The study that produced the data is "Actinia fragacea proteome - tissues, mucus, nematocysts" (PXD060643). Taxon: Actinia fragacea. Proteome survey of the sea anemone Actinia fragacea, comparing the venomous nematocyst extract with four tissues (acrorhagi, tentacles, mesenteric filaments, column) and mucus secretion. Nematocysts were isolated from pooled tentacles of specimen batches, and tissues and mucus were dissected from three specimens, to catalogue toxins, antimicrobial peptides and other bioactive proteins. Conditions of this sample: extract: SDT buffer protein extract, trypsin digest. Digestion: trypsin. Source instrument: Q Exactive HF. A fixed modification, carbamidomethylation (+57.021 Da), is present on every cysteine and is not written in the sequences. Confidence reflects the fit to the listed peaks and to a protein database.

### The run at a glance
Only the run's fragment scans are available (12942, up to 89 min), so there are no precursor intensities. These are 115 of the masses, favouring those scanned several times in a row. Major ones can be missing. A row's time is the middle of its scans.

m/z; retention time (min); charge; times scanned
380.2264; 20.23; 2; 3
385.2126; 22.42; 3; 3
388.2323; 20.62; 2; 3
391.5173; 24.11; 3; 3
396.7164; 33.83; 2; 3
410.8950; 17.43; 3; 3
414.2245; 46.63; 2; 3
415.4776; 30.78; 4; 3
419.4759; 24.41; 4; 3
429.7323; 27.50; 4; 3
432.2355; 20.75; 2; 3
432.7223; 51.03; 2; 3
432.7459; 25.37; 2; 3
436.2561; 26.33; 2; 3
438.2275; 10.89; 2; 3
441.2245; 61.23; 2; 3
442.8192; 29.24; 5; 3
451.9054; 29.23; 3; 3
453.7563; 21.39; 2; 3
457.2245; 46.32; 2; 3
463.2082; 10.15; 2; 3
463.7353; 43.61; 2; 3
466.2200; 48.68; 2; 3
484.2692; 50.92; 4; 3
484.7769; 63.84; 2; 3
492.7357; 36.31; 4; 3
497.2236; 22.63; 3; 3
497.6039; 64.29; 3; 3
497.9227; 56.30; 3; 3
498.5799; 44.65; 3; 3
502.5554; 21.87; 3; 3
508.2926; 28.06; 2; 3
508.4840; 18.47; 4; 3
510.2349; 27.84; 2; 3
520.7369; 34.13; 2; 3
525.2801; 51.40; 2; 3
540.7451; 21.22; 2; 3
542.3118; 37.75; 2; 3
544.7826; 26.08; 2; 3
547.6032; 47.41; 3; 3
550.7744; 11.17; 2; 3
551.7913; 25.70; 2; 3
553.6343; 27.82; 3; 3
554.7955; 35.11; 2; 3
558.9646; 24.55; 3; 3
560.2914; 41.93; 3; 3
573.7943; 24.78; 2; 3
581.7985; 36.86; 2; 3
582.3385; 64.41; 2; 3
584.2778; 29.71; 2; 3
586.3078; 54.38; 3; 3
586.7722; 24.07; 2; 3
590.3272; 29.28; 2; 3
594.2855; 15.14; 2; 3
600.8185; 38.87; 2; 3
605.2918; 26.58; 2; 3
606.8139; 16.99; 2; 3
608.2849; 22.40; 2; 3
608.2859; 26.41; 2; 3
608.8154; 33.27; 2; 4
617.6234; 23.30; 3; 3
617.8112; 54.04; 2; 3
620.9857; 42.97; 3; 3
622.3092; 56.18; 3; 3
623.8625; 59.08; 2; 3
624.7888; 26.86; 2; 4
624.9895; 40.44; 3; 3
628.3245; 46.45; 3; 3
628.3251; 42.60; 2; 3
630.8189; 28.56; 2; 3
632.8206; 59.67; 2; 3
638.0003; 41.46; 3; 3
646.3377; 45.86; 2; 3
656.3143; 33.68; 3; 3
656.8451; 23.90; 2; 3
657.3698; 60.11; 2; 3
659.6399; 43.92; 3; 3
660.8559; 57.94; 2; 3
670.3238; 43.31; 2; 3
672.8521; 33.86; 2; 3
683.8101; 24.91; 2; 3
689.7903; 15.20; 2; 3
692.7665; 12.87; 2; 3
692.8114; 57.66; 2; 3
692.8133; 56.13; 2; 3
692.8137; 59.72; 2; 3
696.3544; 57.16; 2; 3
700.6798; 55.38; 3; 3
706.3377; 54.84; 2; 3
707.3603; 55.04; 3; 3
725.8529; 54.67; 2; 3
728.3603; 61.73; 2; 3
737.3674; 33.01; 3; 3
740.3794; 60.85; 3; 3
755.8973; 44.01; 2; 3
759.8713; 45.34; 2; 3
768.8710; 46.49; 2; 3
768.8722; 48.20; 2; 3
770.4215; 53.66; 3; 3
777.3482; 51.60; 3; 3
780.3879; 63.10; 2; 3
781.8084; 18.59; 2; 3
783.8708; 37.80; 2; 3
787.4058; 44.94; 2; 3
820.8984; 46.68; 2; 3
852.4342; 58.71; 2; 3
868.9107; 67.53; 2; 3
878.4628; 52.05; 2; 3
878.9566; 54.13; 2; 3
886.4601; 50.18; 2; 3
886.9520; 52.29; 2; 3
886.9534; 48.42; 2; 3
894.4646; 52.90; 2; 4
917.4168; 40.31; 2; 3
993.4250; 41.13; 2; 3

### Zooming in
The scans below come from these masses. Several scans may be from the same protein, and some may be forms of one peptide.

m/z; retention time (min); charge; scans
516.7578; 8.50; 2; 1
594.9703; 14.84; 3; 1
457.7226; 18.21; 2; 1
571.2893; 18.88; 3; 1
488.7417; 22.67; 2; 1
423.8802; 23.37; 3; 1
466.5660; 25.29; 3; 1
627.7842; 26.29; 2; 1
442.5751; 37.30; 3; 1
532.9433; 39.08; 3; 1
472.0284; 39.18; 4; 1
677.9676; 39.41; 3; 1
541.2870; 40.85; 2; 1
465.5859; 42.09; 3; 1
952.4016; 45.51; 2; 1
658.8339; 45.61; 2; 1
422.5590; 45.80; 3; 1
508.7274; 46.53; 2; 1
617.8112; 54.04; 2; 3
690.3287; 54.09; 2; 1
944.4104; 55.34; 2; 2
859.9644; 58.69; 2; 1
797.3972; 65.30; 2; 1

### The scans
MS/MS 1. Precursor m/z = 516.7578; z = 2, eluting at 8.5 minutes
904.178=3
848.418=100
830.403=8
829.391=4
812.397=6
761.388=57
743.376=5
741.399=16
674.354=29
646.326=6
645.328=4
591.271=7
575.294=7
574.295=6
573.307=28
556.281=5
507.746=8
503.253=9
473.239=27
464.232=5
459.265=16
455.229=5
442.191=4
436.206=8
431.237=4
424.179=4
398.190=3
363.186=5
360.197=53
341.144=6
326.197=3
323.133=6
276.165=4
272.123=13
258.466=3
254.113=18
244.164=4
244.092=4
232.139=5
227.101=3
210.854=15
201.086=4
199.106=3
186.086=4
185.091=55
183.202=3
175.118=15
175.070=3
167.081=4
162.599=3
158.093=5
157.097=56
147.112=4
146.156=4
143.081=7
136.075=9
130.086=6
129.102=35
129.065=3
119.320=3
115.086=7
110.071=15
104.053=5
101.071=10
Matched peaks: 175.12 is y1 +R, 232.14 is y2 +G, 360.20 is y4 +GA, 459.27 is y5 +V, 573.31 is y6 +N, 674.35 is y7 +T, 761.39 is y8 +S, 848.42 is y9 +S, 473.24 is y10++ +P, 185.09 is b2 +SP, 272.12 is b3 +S, 158.09 is y1-NH3, 556.28 is y6-NH3, 743.38 is y8-H2O, 830.40 is y9-H2O, 464.23 is y10-H2O++, 167.08 is b2-H2O, 254.11 is b3-H2O, 341.14 is b4-H2O, 442.19 is b5-H2O, 157.10 is a2, 507.75 is p-H2O++, 101.07 is int. GA-CO, 129.07 is int. GA, 175.07 is int. SS, 186.09 is int. GAG
Peptide: SPSSTNVGAGR
How sure: 0.99

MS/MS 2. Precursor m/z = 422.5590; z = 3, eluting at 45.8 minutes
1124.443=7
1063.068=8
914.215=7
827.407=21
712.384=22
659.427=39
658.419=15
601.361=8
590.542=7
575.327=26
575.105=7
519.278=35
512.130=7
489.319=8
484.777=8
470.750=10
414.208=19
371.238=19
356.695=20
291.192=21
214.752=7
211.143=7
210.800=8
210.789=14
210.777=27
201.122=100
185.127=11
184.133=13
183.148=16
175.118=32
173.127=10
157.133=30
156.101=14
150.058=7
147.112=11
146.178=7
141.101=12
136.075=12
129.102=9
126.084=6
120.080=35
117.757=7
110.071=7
Matched peaks: 175.12 is y1 +R, 371.24 is y3 +PV, 575.33 is y5 +GF, 712.38 is y6 +H, 356.70 is y6++, 827.41 is y7 +D, 414.21 is y7++, 470.75 is y8++ +L, 519.28 is y9++ +P, 201.12 is a2, 183.15 is int. IP-CO, 211.14 is int. IP, 110.07 is immonium H, 120.08 is immonium F
Peptide: DIPLDHGFPVR
How sure: 0.99

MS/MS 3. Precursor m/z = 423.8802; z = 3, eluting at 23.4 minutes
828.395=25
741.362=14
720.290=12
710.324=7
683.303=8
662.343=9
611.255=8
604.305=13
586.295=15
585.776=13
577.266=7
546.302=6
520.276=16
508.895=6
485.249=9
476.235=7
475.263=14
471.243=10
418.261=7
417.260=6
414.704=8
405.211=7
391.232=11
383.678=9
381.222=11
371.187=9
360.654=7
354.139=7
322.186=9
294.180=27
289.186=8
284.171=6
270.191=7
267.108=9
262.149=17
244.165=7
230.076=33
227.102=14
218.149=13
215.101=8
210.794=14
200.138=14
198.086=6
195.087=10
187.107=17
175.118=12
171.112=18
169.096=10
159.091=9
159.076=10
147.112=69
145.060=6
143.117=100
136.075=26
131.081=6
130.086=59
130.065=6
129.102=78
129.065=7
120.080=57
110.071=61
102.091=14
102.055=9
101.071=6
Matched peaks: 147.11 is y1 +K, 218.15 is y2 +A, 289.19 is y3 +A, 475.26 is y4 +W, 604.31 is y5 +E, 741.36 is y6 +H, 371.19 is y6++, 828.40 is y7 +S, 414.70 is y7++, 471.24 is y8++ +L, 585.78 is y10++ +DN, 215.10 is b2 +VD, 129.10 is y1-H2O, 130.09 is y1-NH3, 200.14 is y2-H2O, 586.30 is y5-H2O, 577.27 is y10-NH3++, 187.11 is a2, 354.14 is int. SHE, 102.06 is immonium E, 110.07 is immonium H, 159.09 is immonium W
Peptide: VDNLSHEWAAK
How sure: 0.99

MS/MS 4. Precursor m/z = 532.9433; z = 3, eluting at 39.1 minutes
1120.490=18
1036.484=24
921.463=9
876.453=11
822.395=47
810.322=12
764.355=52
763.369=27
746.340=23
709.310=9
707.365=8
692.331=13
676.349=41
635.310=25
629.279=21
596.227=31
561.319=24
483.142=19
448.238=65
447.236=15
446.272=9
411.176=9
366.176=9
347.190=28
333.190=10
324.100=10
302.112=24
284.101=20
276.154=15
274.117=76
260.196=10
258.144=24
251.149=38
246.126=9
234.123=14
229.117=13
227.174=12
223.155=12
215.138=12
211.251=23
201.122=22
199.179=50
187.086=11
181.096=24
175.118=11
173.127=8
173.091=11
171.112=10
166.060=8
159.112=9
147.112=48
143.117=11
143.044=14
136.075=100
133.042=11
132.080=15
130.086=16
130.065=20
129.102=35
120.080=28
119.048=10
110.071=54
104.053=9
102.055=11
Matched peaks: 147.11 is y1 +K, 276.15 is y2 +E, 347.19 is y3 +A, 448.24 is y4 +T, 561.32 is y5 +I, 676.35 is y6 +D, 1120.49 is y10, 629.28 is y11++ +H, 227.17 is b2 +LI, 707.37 is b6, 822.40 is b7 +D, 921.46 is b8 +V, 1036.48 is b9 +D, 129.10 is y1-H2O, 130.09 is y1-NH3, 258.14 is y2-H2O, 199.18 is a2, 366.18 is int. LHD, 483.14 is int. HDDD, 102.06 is immonium E, 110.07 is immonium H
Peptide: LILHDDDVDITAEK
How sure: 0.99

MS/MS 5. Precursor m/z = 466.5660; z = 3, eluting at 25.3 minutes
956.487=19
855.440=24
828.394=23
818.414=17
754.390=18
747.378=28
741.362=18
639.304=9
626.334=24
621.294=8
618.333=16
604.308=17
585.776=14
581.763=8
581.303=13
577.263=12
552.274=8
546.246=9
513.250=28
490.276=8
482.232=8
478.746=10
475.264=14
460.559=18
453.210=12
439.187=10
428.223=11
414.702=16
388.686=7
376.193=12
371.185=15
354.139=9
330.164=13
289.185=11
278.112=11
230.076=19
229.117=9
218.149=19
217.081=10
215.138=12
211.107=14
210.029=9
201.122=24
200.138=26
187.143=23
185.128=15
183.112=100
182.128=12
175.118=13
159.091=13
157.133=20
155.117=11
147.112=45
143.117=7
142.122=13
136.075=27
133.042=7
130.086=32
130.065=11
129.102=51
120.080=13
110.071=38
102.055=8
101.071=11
Relative to scan 3, the neutral mass is about 128.06 Da heavier. Recurring here: scan 3's y3, y4, y5, y6, y6++, y7, y7++ and y10++.
Matched peaks: 147.11 is y1 +K, 218.15 is y2 +A, 289.19 is y3 +A, 475.26 is y4 +W, 604.31 is y5 +E, 741.36 is y6 +H, 371.19 is y6++, 828.39 is y7 +S, 414.70 is y7++, 585.78 is y10++ +DNL, 129.10 is y1-H2O, 130.09 is y1-NH3, 201.12 is y2-NH3, 577.26 is y10-NH3++, 211.11 is b2-NH3, 439.19 is b4-H2O, 552.27 is b5-H2O, 639.30 is b6-H2O, 388.69 is b7-H2O++, 453.21 is b8-H2O++, 546.25 is b9-H2O++, 581.76 is b10-H2O++, 101.07 is a1, 200.14 is a2, 460.56 is p-H2O+++, 354.14 is int. SHE, 102.06 is immonium E, 110.07 is immonium H, 159.09 is immonium W
Peptide: QVDNLSHEWAAK
How sure: 0.99

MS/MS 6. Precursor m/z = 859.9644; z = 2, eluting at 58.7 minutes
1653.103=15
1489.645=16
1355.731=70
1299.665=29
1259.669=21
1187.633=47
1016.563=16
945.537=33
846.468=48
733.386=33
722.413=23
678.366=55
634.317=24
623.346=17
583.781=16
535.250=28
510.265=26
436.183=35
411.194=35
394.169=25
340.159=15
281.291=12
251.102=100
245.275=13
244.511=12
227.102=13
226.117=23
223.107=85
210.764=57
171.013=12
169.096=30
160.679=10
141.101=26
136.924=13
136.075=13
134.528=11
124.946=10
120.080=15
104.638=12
Matched peaks: 436.18 is y3 +CEK, 535.25 is y4 +V, 634.32 is y5 +V, 733.39 is y6 +V, 846.47 is y7 +I, 945.54 is y8 +V, 1187.63 is y11 +GNA, 1355.73 is y13 +PA, 678.37 is y13++, 251.10 is b2 +SY, 223.11 is a2, 141.10 is int. PA-CO, 169.10 is int. PA, 226.12 is int. PAG, 340.16 is int. PAGN, 411.19 is int. PAGNA, 510.27 is int. PAGNAV, 136.08 is immonium Y
Peptide: SYLPAGNAVIVVVCEK
How sure: 0.99

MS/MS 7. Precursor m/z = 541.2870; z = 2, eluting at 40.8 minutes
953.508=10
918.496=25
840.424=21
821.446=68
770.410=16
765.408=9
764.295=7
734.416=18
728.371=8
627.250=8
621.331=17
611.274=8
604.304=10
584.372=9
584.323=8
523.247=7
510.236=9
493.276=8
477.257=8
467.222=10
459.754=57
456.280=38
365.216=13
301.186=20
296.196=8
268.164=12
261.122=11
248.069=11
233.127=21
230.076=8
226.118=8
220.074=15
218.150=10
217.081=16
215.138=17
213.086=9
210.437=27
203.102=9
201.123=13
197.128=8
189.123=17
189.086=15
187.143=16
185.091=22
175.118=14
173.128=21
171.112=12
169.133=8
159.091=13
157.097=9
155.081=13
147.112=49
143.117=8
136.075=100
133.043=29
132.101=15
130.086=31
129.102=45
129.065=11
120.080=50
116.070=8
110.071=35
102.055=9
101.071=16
Matched peaks: 147.11 is y1 +K, 218.15 is y2 +A, 365.22 is y3 +F, 493.28 is y4 +Q, 621.33 is y5 +Q, 734.42 is y6 +I, 821.45 is y7 +S, 918.50 is y8 +P, 459.75 is y8++, 261.12 is b2 +YP, 129.10 is y1-H2O, 130.09 is y1-NH3, 201.12 is y2-NH3, 604.30 is y5-NH3, 233.13 is a2, 157.10 is int. PS-CO, 185.09 is int. PS, 101.07 is immonium Q, 120.08 is immonium F, 136.08 is immonium Y
Peptide: YPSIQQFAK
How sure: 0.99

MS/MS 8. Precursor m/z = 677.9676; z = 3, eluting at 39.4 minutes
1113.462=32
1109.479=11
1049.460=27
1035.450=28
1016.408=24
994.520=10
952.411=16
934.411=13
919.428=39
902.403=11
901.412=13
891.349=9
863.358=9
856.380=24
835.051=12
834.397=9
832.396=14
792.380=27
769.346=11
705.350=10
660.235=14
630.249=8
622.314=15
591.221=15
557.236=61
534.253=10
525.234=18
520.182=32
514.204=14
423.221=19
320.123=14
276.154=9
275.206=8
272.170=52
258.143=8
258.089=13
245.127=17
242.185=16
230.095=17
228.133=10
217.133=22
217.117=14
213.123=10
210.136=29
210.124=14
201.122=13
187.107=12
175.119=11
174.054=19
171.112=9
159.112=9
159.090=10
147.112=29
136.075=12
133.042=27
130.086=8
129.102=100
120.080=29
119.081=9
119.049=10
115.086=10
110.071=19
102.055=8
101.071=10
Matched peaks: 147.11 is y1 +K, 276.15 is y2 +E, 423.22 is y3 +F, 622.31 is y5 +AQ, 769.35 is y6 +M[Oxidation], 856.38 is y7 +S, 1016.41 is y8 +C, 1113.46 is y9 +P, 557.24 is y9++, 242.19 is b2 +KL, 832.40 is b7, 919.43 is b8 +S, 129.10 is y1-H2O, 130.09 is y1-NH3, 258.14 is y2-H2O, 534.25 is y4-NH3, 705.35 is y6-CH4SO, 792.38 is y7-CH4SO, 952.41 is y8-CH4SO, 1049.46 is y9-CH4SO, 525.23 is y9-CH4SO++, 901.41 is b8-H2O, 902.40 is b8-NH3, 520.18 is int. PFCD, 591.22 is int. PFCDA, 101.07 is immonium Q, 102.06 is immonium E, 120.08 is immonium F, 133.04 is immonium C(cam)
Peptide: KLPFCDASPCSM[Oxidation]AQFEK
How sure: 0.99

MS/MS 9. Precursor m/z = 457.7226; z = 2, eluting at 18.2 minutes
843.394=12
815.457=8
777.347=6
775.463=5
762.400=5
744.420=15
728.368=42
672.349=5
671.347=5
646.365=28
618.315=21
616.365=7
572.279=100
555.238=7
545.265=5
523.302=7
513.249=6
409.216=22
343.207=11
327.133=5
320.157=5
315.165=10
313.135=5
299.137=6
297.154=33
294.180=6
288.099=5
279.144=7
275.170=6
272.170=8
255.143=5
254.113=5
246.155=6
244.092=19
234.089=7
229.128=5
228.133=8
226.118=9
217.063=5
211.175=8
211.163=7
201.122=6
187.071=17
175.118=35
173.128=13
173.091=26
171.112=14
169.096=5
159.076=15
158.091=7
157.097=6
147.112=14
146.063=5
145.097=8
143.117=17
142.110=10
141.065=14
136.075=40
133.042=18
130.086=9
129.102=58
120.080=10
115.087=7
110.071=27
Matched peaks: 175.12 is y1 +R, 246.16 is y2 +A, 409.22 is y3 +Y, 572.28 is y4 +Y, 671.35 is y5 +V, 728.37 is y6 +G, 843.39 is y7 +D, 187.07 is b2 +AD, 244.09 is b3 +G, 158.09 is y1-NH3, 229.13 is y2-NH3, 159.08 is a2, 320.16 is int. GVY, 136.08 is immonium Y
Peptide: ADGVYYAR
How sure: 0.99

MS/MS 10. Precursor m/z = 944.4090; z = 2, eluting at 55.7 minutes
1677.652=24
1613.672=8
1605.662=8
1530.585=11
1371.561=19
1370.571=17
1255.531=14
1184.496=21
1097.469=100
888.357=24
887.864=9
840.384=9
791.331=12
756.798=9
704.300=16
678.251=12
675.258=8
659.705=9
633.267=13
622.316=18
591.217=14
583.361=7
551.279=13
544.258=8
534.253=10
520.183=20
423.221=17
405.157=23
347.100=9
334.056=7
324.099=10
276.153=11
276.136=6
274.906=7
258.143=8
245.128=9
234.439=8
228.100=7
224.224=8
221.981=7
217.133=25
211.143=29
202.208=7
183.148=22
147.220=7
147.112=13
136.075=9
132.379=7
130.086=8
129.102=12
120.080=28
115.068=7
Compared with scan 8, the neutral mass is about 144.08 Da lighter. The peaks in common include that scan's y1, y2, y3 and y5.
Matched peaks: 147.11 is y1 +K, 276.15 is y2 +E, 423.22 is y3 +F, 551.28 is y4 +Q, 622.32 is y5 +A, 840.38 is y7 +SM, 1097.47 is y9 +PC, 1184.50 is y10 +S, 1255.53 is y11 +A, 1370.57 is y12 +D, 1530.59 is y13 +C, 1677.65 is y14 +F, 887.86 is y15++ +P, 211.14 is b2 +LP, 633.27 is b5 +FCD, 704.30 is b6 +A, 791.33 is b7 +S, 129.10 is y1-H2O, 130.09 is y1-NH3, 258.14 is y2-H2O, 534.25 is y4-NH3, 756.80 is y13-H2O++, 183.15 is a2, 217.13 is int. PF-CO, 245.13 is int. PF, 347.10 is int. CDA, 405.16 is int. PFC, 520.18 is int. PFCD, 591.22 is int. PFCDA, 675.26 is int. PCSMAQ, 678.25 is int. PFCDAS, 120.08 is immonium F
Peptide: LPFCDASPCSMAQFEK
How sure: 0.99

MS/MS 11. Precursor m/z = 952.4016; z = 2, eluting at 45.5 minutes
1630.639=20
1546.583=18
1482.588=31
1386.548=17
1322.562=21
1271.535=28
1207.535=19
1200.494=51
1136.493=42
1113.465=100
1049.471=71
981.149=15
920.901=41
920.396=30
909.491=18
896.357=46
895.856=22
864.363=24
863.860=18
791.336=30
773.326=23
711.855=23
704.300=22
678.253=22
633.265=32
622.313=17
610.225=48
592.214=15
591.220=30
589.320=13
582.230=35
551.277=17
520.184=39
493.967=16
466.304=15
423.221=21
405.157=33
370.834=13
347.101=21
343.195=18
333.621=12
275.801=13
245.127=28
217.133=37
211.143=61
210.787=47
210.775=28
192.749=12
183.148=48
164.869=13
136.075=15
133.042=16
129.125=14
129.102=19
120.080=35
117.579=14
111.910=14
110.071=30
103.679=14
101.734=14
Relative to scan 10, the neutral mass is about 15.99 Da heavier. Shared peaks include scan 10's b2, b5, b6, b7, y3, y4 and y5. Shifted by that mass: scan 10's y9 to 1113.47, y10 to 1200.49, y11 to 1271.54, y12 to 1386.55, y13 to 1546.58.
Matched peaks: 423.22 is y3 +FEK, 551.28 is y4 +Q, 622.31 is y5 +A, 1113.47 is y9, 1200.49 is y10 +S, 1271.54 is y11 +A, 1386.55 is y12 +D, 1546.58 is y13 +C, 895.86 is y15++ +PF, 211.14 is b2 +LP, 633.27 is b5 +FCD, 704.30 is b6 +A, 791.34 is b7 +S, 129.10 is y1-H2O, 1049.47 is y9-CH4SO, 1136.49 is y10-CH4SO, 1207.54 is y11-CH4SO, 1322.56 is y12-CH4SO, 1482.59 is y13-CH4SO, 863.86 is y15-CH4SO++, 773.33 is b7-H2O, 183.15 is a2, 920.40 is p-CH4SO++, 347.10 is int. CDA, 405.16 is int. PFC, 520.18 is int. PFCD, 591.22 is int. PFCDA, 678.25 is int. PFCDAS, 120.08 is immonium F, 133.04 is immonium C(cam), 864.36 is y15-CH4SO++ isotope, 896.36 is y15++ isotope, 920.90 is p-CH4SO++ isotope
Peptide: LPFCDASPCSM[Oxidation]AQFEK
How sure: 0.99

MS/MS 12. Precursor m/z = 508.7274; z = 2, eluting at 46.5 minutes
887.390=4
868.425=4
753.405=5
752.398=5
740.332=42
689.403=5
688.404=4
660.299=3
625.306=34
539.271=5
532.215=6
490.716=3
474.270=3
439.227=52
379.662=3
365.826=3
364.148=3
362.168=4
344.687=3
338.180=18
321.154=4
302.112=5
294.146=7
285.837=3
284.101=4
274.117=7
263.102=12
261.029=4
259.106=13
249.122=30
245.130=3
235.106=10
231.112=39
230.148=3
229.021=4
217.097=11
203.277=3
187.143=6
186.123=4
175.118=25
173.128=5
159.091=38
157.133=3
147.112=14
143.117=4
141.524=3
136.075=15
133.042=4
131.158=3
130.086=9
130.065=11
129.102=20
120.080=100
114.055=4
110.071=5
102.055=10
Matched peaks: 175.12 is y1 +R, 338.18 is y2 +Y, 439.23 is y3 +T, 625.31 is y4 +W, 740.33 is y5 +D, 321.15 is y2-NH3, 259.11 is b2-H2O, 102.06 is a1, 249.12 is a2, 364.15 is a3, 235.11 is int. FD-CO, 263.10 is int. FD, 274.12 is int. DW-CO, 302.11 is int. DW, 120.08 is immonium F, 136.08 is immonium Y, 159.09 is immonium W
Peptide: EFDWTYR
How sure: 0.99

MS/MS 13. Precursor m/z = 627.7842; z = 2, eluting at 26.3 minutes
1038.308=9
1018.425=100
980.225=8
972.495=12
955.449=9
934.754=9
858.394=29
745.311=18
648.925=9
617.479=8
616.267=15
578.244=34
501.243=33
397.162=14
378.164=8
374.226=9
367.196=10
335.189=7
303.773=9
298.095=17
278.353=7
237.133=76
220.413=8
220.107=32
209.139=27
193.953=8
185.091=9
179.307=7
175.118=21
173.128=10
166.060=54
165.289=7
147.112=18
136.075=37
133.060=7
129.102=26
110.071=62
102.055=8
Matched peaks: 175.12 is y1 +R, 501.24 is y3 +YY, 616.27 is y4 +D, 745.31 is y5 +E, 858.39 is y6 +L, 1018.43 is y7 +C, 578.24 is y8++ +H, 237.13 is b2 +VH, 397.16 is b3 +C, 209.14 is a2, 298.10 is int. HC, 102.06 is immonium E, 110.07 is immonium H, 136.08 is immonium Y
Peptide: VHCLEDYYR
How sure: 0.99

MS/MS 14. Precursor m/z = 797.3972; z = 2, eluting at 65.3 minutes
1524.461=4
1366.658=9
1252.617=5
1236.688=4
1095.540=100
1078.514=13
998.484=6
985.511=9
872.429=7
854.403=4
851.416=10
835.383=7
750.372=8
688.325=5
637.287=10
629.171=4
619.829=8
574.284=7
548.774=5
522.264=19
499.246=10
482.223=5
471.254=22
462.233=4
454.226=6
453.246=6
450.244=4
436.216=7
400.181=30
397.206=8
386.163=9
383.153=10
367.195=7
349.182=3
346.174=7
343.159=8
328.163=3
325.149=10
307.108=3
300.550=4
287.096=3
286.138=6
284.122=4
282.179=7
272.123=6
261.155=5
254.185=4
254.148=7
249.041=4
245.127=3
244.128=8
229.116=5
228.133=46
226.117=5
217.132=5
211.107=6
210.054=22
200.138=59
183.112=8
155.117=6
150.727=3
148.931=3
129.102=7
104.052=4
Matched peaks: 261.16 is y2 +NK, 522.26 is y4 +NF, 637.29 is y5 +D, 750.37 is y6 +L, 851.42 is y7 +T, 998.48 is y8 +F, 1095.54 is y9 +P, 1366.66 is y12 +DGV, 228.13 is b2 +NL, 343.16 is b3 +D, 400.18 is b4 +G, 499.25 is b5 +V, 129.10 is y1-H2O, 244.13 is y2-NH3, 1078.51 is y9-NH3, 211.11 is b2-NH3, 325.15 is b3-H2O, 383.15 is b4-NH3, 482.22 is b5-NH3, 200.14 is a2, 471.25 is a5, 217.13 is int. PF-CO, 229.12 is int. LD, 245.13 is int. PF, 254.15 is int. GVP, 272.12 is int. DGV, 286.14 is int. LDG, 328.16 is int. PFT-H2O, 346.17 is int. PFT, 574.28 is int. PFTLD, 688.33 is int. PFTLDN
Peptide: NLDGVPFTLDNFNK
How sure: 0.99

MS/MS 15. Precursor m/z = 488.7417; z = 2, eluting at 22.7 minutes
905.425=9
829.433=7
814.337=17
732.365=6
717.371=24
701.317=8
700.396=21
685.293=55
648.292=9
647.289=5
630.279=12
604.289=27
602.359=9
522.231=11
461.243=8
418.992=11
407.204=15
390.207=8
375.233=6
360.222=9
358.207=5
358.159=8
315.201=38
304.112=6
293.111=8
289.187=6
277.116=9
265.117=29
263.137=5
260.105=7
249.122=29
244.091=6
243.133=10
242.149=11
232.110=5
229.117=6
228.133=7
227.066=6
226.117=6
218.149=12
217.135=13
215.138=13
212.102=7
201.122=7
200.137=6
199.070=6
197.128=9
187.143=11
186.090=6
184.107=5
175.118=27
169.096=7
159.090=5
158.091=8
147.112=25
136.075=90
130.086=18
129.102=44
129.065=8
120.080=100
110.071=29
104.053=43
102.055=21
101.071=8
Matched peaks: 147.11 is y1 +K, 218.15 is y2 +A, 289.19 is y3 +A, 360.22 is y4 +A, 604.29 is y6 +DE, 717.37 is y7 +L, 905.43 is y9 +GM, 129.07 is b2 +AG, 260.11 is b3 +M, 129.10 is y1-H2O, 130.09 is y1-NH3, 200.14 is y2-H2O, 201.12 is y2-NH3, 101.07 is a2, 232.11 is a3, 358.16 is int. LDE, 102.06 is immonium E, 104.05 is immonium M
Peptide: AGMLDEAAAK
How sure: 0.99

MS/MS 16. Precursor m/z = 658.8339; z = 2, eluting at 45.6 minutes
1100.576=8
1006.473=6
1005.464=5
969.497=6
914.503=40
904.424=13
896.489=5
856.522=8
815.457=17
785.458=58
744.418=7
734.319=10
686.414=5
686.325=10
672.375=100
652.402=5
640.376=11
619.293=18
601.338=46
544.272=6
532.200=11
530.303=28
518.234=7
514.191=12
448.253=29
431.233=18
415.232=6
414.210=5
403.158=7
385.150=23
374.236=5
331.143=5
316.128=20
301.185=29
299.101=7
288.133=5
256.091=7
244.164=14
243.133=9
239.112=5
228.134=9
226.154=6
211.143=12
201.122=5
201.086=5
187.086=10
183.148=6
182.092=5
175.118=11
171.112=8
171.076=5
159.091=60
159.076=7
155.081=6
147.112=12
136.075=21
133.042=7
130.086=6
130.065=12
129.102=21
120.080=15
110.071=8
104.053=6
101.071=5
Matched peaks: 175.12 is y1 +R, 431.23 is y4 +QAG, 530.30 is y5 +V, 601.34 is y6 +A, 672.38 is y7 +A, 785.46 is y8 +I, 914.50 is y9 +E, 1100.58 is y10 +W, 403.16 is b3 +ESW, 532.20 is b4 +E, 414.21 is y4-NH3, 896.49 is y9-H2O, 385.15 is b3-H2O, 514.19 is b4-H2O, 171.11 is int. AV, 228.13 is int. VQ, 243.13 is int. EI, 288.13 is int. WE-CO, 316.13 is int. WE, 101.07 is immonium Q, 159.09 is immonium W
Peptide: ESWEIAAVQAGR
How sure: 0.99

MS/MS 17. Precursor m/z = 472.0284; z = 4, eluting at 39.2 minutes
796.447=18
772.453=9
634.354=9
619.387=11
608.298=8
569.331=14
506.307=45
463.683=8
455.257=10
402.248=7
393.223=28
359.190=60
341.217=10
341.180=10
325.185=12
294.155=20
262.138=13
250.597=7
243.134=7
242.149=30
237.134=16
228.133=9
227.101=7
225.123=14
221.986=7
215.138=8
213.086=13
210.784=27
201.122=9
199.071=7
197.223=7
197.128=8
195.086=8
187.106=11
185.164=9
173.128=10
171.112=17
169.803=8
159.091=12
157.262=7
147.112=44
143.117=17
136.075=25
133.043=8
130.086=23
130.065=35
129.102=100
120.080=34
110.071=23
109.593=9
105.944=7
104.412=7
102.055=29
Matched peaks: 147.11 is y1 +K, 262.14 is y2 +D, 359.19 is y3 +P, 796.45 is y7, 569.33 is y11++, 237.13 is b2 +VH, 294.16 is b3 +G, 393.22 is b4 +V, 506.31 is b5 +I, 619.39 is b6 +L, 129.10 is y1-H2O, 130.09 is y1-NH3, 341.18 is y3-H2O, 325.19 is int. PNI, 341.22 is int. NII, 102.06 is immonium E, 110.07 is immonium H
Peptide: VHGVILEGGVKPNIIPDK
How sure: 0.99

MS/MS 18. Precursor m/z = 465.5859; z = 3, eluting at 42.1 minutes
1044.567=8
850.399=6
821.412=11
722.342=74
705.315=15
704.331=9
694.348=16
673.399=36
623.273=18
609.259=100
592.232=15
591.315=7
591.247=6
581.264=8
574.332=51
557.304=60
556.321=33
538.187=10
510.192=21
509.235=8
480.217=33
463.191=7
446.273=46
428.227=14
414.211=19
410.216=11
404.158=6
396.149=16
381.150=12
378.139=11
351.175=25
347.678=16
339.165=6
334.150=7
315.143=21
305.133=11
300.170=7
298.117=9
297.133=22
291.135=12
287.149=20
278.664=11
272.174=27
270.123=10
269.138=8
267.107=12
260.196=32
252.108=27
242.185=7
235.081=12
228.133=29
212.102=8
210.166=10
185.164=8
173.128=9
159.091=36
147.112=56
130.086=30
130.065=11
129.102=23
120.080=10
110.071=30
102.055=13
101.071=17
Matched peaks: 147.11 is y1 +K, 260.20 is y2 +I, 446.27 is y3 +W, 574.33 is y4 +Q, 673.40 is y5 +V, 1044.57 is y8 +EEL, 591.32 is y9++ +H, 351.18 is b3 +VNH, 480.22 is b4 +E, 609.26 is b5 +E, 305.13 is b5++, 722.34 is b6 +L, 821.41 is b7 +V, 129.10 is y1-H2O, 130.09 is y1-NH3, 242.19 is y2-H2O, 556.32 is y4-H2O, 557.30 is y4-NH3, 334.15 is b3-NH3, 463.19 is b4-NH3, 591.25 is b5-H2O, 592.23 is b5-NH3, 704.33 is b6-H2O, 705.32 is b6-NH3, 581.26 is a5, 694.35 is a6, 228.13 is int. VQ, 252.11 is int. NH, 267.11 is int. HE, 272.17 is int. WI-CO, 287.15 is int. QW-CO, 300.17 is int. WI, 315.14 is int. QW, 378.14 is int. HEE-H2O, 381.15 is int. NHE, 396.15 is int. HEE, 414.21 is int. VQW, 428.23 is int. QWI, 509.24 is int. HEEL, 510.19 is int. NHEE, 101.07 is immonium Q, 102.06 is immonium E, 110.07 is immonium H, 159.09 is immonium W
Peptide: VNHEELVQWIK
How sure: 0.99

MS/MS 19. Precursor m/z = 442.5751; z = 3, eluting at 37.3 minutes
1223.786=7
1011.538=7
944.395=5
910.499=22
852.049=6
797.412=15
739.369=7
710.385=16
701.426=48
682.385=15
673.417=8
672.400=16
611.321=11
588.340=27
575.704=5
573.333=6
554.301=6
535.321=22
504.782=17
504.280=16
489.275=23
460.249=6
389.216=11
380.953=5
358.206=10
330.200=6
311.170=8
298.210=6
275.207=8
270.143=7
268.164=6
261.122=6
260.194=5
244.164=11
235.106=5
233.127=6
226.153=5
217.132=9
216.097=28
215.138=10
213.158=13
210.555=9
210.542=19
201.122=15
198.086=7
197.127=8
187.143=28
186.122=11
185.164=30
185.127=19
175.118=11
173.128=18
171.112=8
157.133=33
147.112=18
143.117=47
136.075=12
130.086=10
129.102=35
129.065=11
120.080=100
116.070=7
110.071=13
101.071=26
Matched peaks: 147.11 is y1 +K, 275.21 is y2 +K, 535.32 is y4 +PY, 268.16 is y4++, 682.39 is y5 +F, 797.41 is y6 +D, 910.50 is y7 +L, 1011.54 is y8 +T, 216.10 is b2 +TN, 129.10 is y1-H2O, 130.09 is y1-NH3, 198.09 is b2-H2O, 389.22 is int. PYK, 120.08 is immonium F, 136.08 is immonium Y
Peptide: TNVTLDFPYKK
How sure: 0.99

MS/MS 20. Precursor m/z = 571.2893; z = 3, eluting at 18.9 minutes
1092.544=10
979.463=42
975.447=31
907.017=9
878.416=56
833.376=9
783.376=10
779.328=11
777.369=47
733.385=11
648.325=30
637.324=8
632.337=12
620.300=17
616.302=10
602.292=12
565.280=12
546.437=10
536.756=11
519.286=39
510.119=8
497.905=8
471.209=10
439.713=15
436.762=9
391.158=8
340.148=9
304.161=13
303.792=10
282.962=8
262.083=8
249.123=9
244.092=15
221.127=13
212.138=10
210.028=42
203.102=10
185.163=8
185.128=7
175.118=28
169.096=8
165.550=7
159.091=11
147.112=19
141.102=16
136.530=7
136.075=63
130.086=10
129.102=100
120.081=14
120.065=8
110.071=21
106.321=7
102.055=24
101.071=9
Matched peaks: 175.12 is y1 +R, 304.16 is y2 +E, 519.29 is y4 +SK, 648.33 is y5 +E, 777.37 is y6 +E, 878.42 is y7 +T, 439.71 is y7++, 979.46 is y8 +T, 1092.54 is y9 +L, 620.30 is b5, 733.39 is b6 +L, 783.38 is y13-H2O++, 212.14 is b2-H2O, 602.29 is b5-H2O, 565.28 is p-H2O+++, 391.16 is int. FDQ, 101.07 is immonium Q, 102.06 is immonium E, 120.08 is immonium F
Peptide: KTFDQLTTEESKER
How sure: 0.99

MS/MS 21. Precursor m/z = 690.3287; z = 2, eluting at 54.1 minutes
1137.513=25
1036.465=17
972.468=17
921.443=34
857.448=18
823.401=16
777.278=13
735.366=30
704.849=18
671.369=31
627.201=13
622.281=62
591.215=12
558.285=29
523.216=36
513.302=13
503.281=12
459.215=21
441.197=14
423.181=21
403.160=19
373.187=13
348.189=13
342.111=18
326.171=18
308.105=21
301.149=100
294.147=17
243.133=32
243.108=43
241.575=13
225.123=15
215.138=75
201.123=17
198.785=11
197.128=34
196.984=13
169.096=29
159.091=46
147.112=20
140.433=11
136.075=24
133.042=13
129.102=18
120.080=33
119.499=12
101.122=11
Matched peaks: 147.11 is y1 +K, 294.15 is y2 +M[Oxidation], 523.22 is y4 +DN, 622.28 is y5 +V, 735.37 is y6 +I, 921.44 is y7 +W, 1036.47 is y8 +D, 1137.51 is y9 +T, 243.13 is b2 +EL, 459.22 is b4 +TD, 857.45 is b7 +WIV, 972.47 is b8 +D, 129.10 is y1-H2O, 558.29 is y5-CH4SO, 671.37 is y6-CH4SO, 225.12 is b2-H2O, 326.17 is b3-H2O, 441.20 is b4-H2O, 215.14 is a2, 403.16 is int. TDW, 159.09 is immonium W
Peptide: ELTDWIVDNM[Oxidation]K
How sure: 0.99

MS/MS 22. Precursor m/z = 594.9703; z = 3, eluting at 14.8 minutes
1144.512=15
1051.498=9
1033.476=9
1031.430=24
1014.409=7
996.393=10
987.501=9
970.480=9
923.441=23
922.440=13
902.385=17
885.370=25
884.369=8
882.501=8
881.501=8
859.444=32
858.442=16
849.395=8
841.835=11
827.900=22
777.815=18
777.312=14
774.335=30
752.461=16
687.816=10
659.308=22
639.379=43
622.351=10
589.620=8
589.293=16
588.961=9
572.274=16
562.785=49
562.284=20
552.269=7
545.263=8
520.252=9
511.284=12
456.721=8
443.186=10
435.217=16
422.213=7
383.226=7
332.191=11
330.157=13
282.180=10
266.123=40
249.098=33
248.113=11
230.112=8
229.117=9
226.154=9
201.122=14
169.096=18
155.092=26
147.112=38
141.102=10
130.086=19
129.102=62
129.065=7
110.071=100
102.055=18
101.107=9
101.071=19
Matched peaks: 147.11 is y1 +K, 435.22 is y4 +SNS, 572.27 is y5 +H, 659.31 is y6 +S, 330.16 is y6++, 774.34 is y7 +D, 902.39 is y8 +Q, 1031.43 is y9 +E, 1144.51 is y10 +I, 827.90 is y15++, 552.27 is y15+++, 226.15 is b2 +KP, 639.38 is b6, 752.46 is b7 +I, 881.50 is b8 +E, 129.10 is y1-H2O, 130.09 is y1-NH3, 884.37 is y8-H2O, 885.37 is y8-NH3, 443.19 is y8-NH3++, 1014.41 is y9-NH3, 622.35 is b6-NH3, 101.11 is a1, 588.96 is p-H2O+++, 589.29 is p-NH3+++, 141.10 is int. PA-CO, 169.10 is int. PA, 230.11 is int. TQ, 282.18 is int. PAL, 383.23 is int. PALT, 511.28 is int. PALTQ, 101.07 is immonium Q, 102.06 is immonium E, 110.07 is immonium H, 882.50 is b8 isotope
Peptide: KPALTQIEQDSHSNSK
How sure: 0.99

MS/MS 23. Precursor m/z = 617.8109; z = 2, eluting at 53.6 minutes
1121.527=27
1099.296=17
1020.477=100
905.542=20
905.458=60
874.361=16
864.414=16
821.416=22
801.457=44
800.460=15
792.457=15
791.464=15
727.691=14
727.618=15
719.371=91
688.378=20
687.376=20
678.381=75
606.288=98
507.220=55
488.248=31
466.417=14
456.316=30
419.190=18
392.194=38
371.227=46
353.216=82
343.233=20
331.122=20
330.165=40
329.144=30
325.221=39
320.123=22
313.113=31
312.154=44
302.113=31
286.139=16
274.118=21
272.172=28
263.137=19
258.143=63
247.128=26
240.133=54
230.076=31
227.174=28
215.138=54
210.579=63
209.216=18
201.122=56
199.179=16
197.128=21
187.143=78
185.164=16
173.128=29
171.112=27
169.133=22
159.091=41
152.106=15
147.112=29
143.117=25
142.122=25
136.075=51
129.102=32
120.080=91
Matched peaks: 147.11 is y1 +K, 392.19 is y3 +NM, 507.22 is y4 +D, 606.29 is y5 +V, 719.37 is y6 +I, 905.46 is y7 +W, 1020.48 is y8 +D, 1121.53 is y9 +T, 215.14 is b2 +LT, 330.17 is b3 +D, 129.10 is y1-H2O, 197.13 is b2-H2O, 312.15 is b3-H2O, 187.14 is a2, 329.14 is int. VDN, 159.09 is immonium W
Peptide: LTDWIVDNMK
How sure: 0.99

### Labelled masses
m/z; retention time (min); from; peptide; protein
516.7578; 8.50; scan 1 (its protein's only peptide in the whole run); SPSSTNVGAGR; Protein transport protein Sec61 subunit beta (A0A6P8HUR7) (rests on one peptide)
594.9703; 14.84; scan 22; KPALTQIEQDSHSNSK; Neprilysin-like (A0A6P8HBR9)
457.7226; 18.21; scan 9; ADGVYYAR; Probable aminopeptidase NPEPL1 (A0A6P8IY42)
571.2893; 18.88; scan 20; KTFDQLTTEESKER; Reticulocalbin-3 (A0A6P8HWS6)
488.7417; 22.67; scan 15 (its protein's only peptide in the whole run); AGMLDEAAAK; Myb-like protein X isoform X1 (A0A6P8J7I2) (rests on one peptide)
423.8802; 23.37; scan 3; VDNLSHEWAAK; Citrate synthase (A0A6P8HZ75)
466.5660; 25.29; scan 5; QVDNLSHEWAAK; Citrate synthase (A0A6P8HZ75)
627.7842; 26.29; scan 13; VHCLEDYYR; Zyxin (A0A6P8H1K7)
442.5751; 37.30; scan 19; TNVTLDFPYKK; Chloride intracellular channel exc-4-like (A0A6P8IYY3)
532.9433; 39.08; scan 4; LILHDDDVDITAEK; Large ribosomal subunit protein P1 (A0A6P8H8Z8)
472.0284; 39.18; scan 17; VHGVILEGGVKPNIIPDK; Peptidase M20 domain-containing protein 2 (A0A6P8IWG2)
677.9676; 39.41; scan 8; KLPFCDASPCSM[Oxidation]AQFEK; Counting factor 60-like (A0A6P8I8L1)
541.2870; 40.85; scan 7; YPSIQQFAK; Counting factor 60-like (A0A6P8I8L1)
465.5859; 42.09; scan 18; VNHEELVQWIK; Reticulocalbin-3 (A0A6P8HWS6)
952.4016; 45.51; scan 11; LPFCDASPCSM[Oxidation]AQFEK; Counting factor 60-like (A0A6P8I8L1)
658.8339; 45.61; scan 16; ESWEIAAVQAGR; Probable aminopeptidase NPEPL1 (A0A6P8IY42)
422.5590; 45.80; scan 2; DIPLDHGFPVR; Sulfite oxidase (A0A6P8HGP3)
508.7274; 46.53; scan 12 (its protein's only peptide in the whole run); EFDWTYR; Uncharacterized protein LOC116299648 (A0A6P8IDF1) (rests on one peptide)
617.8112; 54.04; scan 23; LTDWIVDNMK; Reticulocalbin-3 (A0A6P8HTJ0)
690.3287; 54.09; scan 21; ELTDWIVDNM[Oxidation]K; Reticulocalbin-3 (A0A6P8HTJ0)
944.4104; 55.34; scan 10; LPFCDASPCSMAQFEK; Counting factor 60-like (A0A6P8I8L1)
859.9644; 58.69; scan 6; SYLPAGNAVIVVVCEK; Probable aminopeptidase NPEPL1 (A0A6P8IY42)
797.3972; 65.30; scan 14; NLDGVPFTLDNFNK; Zyxin (A0A6P8H1K7)

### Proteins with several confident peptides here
- Scans 3 and 5: 2 peptides of Citrate synthase (LOC116294454, A0A6P8HZ75, Actinia tenebrosa). These scans cover residues 141-152 of its 470 residues.
- Scans 6, 9 and 16: 3 peptides of Probable aminopeptidase NPEPL1 (LOC116306163, A0A6P8IY42, Actinia tenebrosa). These scans cover residues 99-114, 344-351 and 385-396 of its 503 residues.
- Scans 7, 8, 10 and 11: 3 peptides of Counting factor 60-like (LOC116299823, A0A6P8I8L1, Actinia tenebrosa). These scans cover residues 298-306 and 395-411 of its 448 residues.
- Scans 13 and 14: 2 peptides of Zyxin (LOC116286839, A0A6P8H1K7, Actinia tenebrosa). These scans cover residues 193-215 of its 305 residues.
- Scans 18 and 20: 2 peptides of Reticulocalbin-3 (LOC116296008, A0A6P8HWS6, Actinia tenebrosa). These scans cover residues 62-75 and 91-101 of its 337 residues.
- Scans 21 and 23: 2 peptides of Reticulocalbin-3 (LOC116295890, A0A6P8HTJ0, Actinia tenebrosa). These scans cover residues 96-106 of its 318 residues.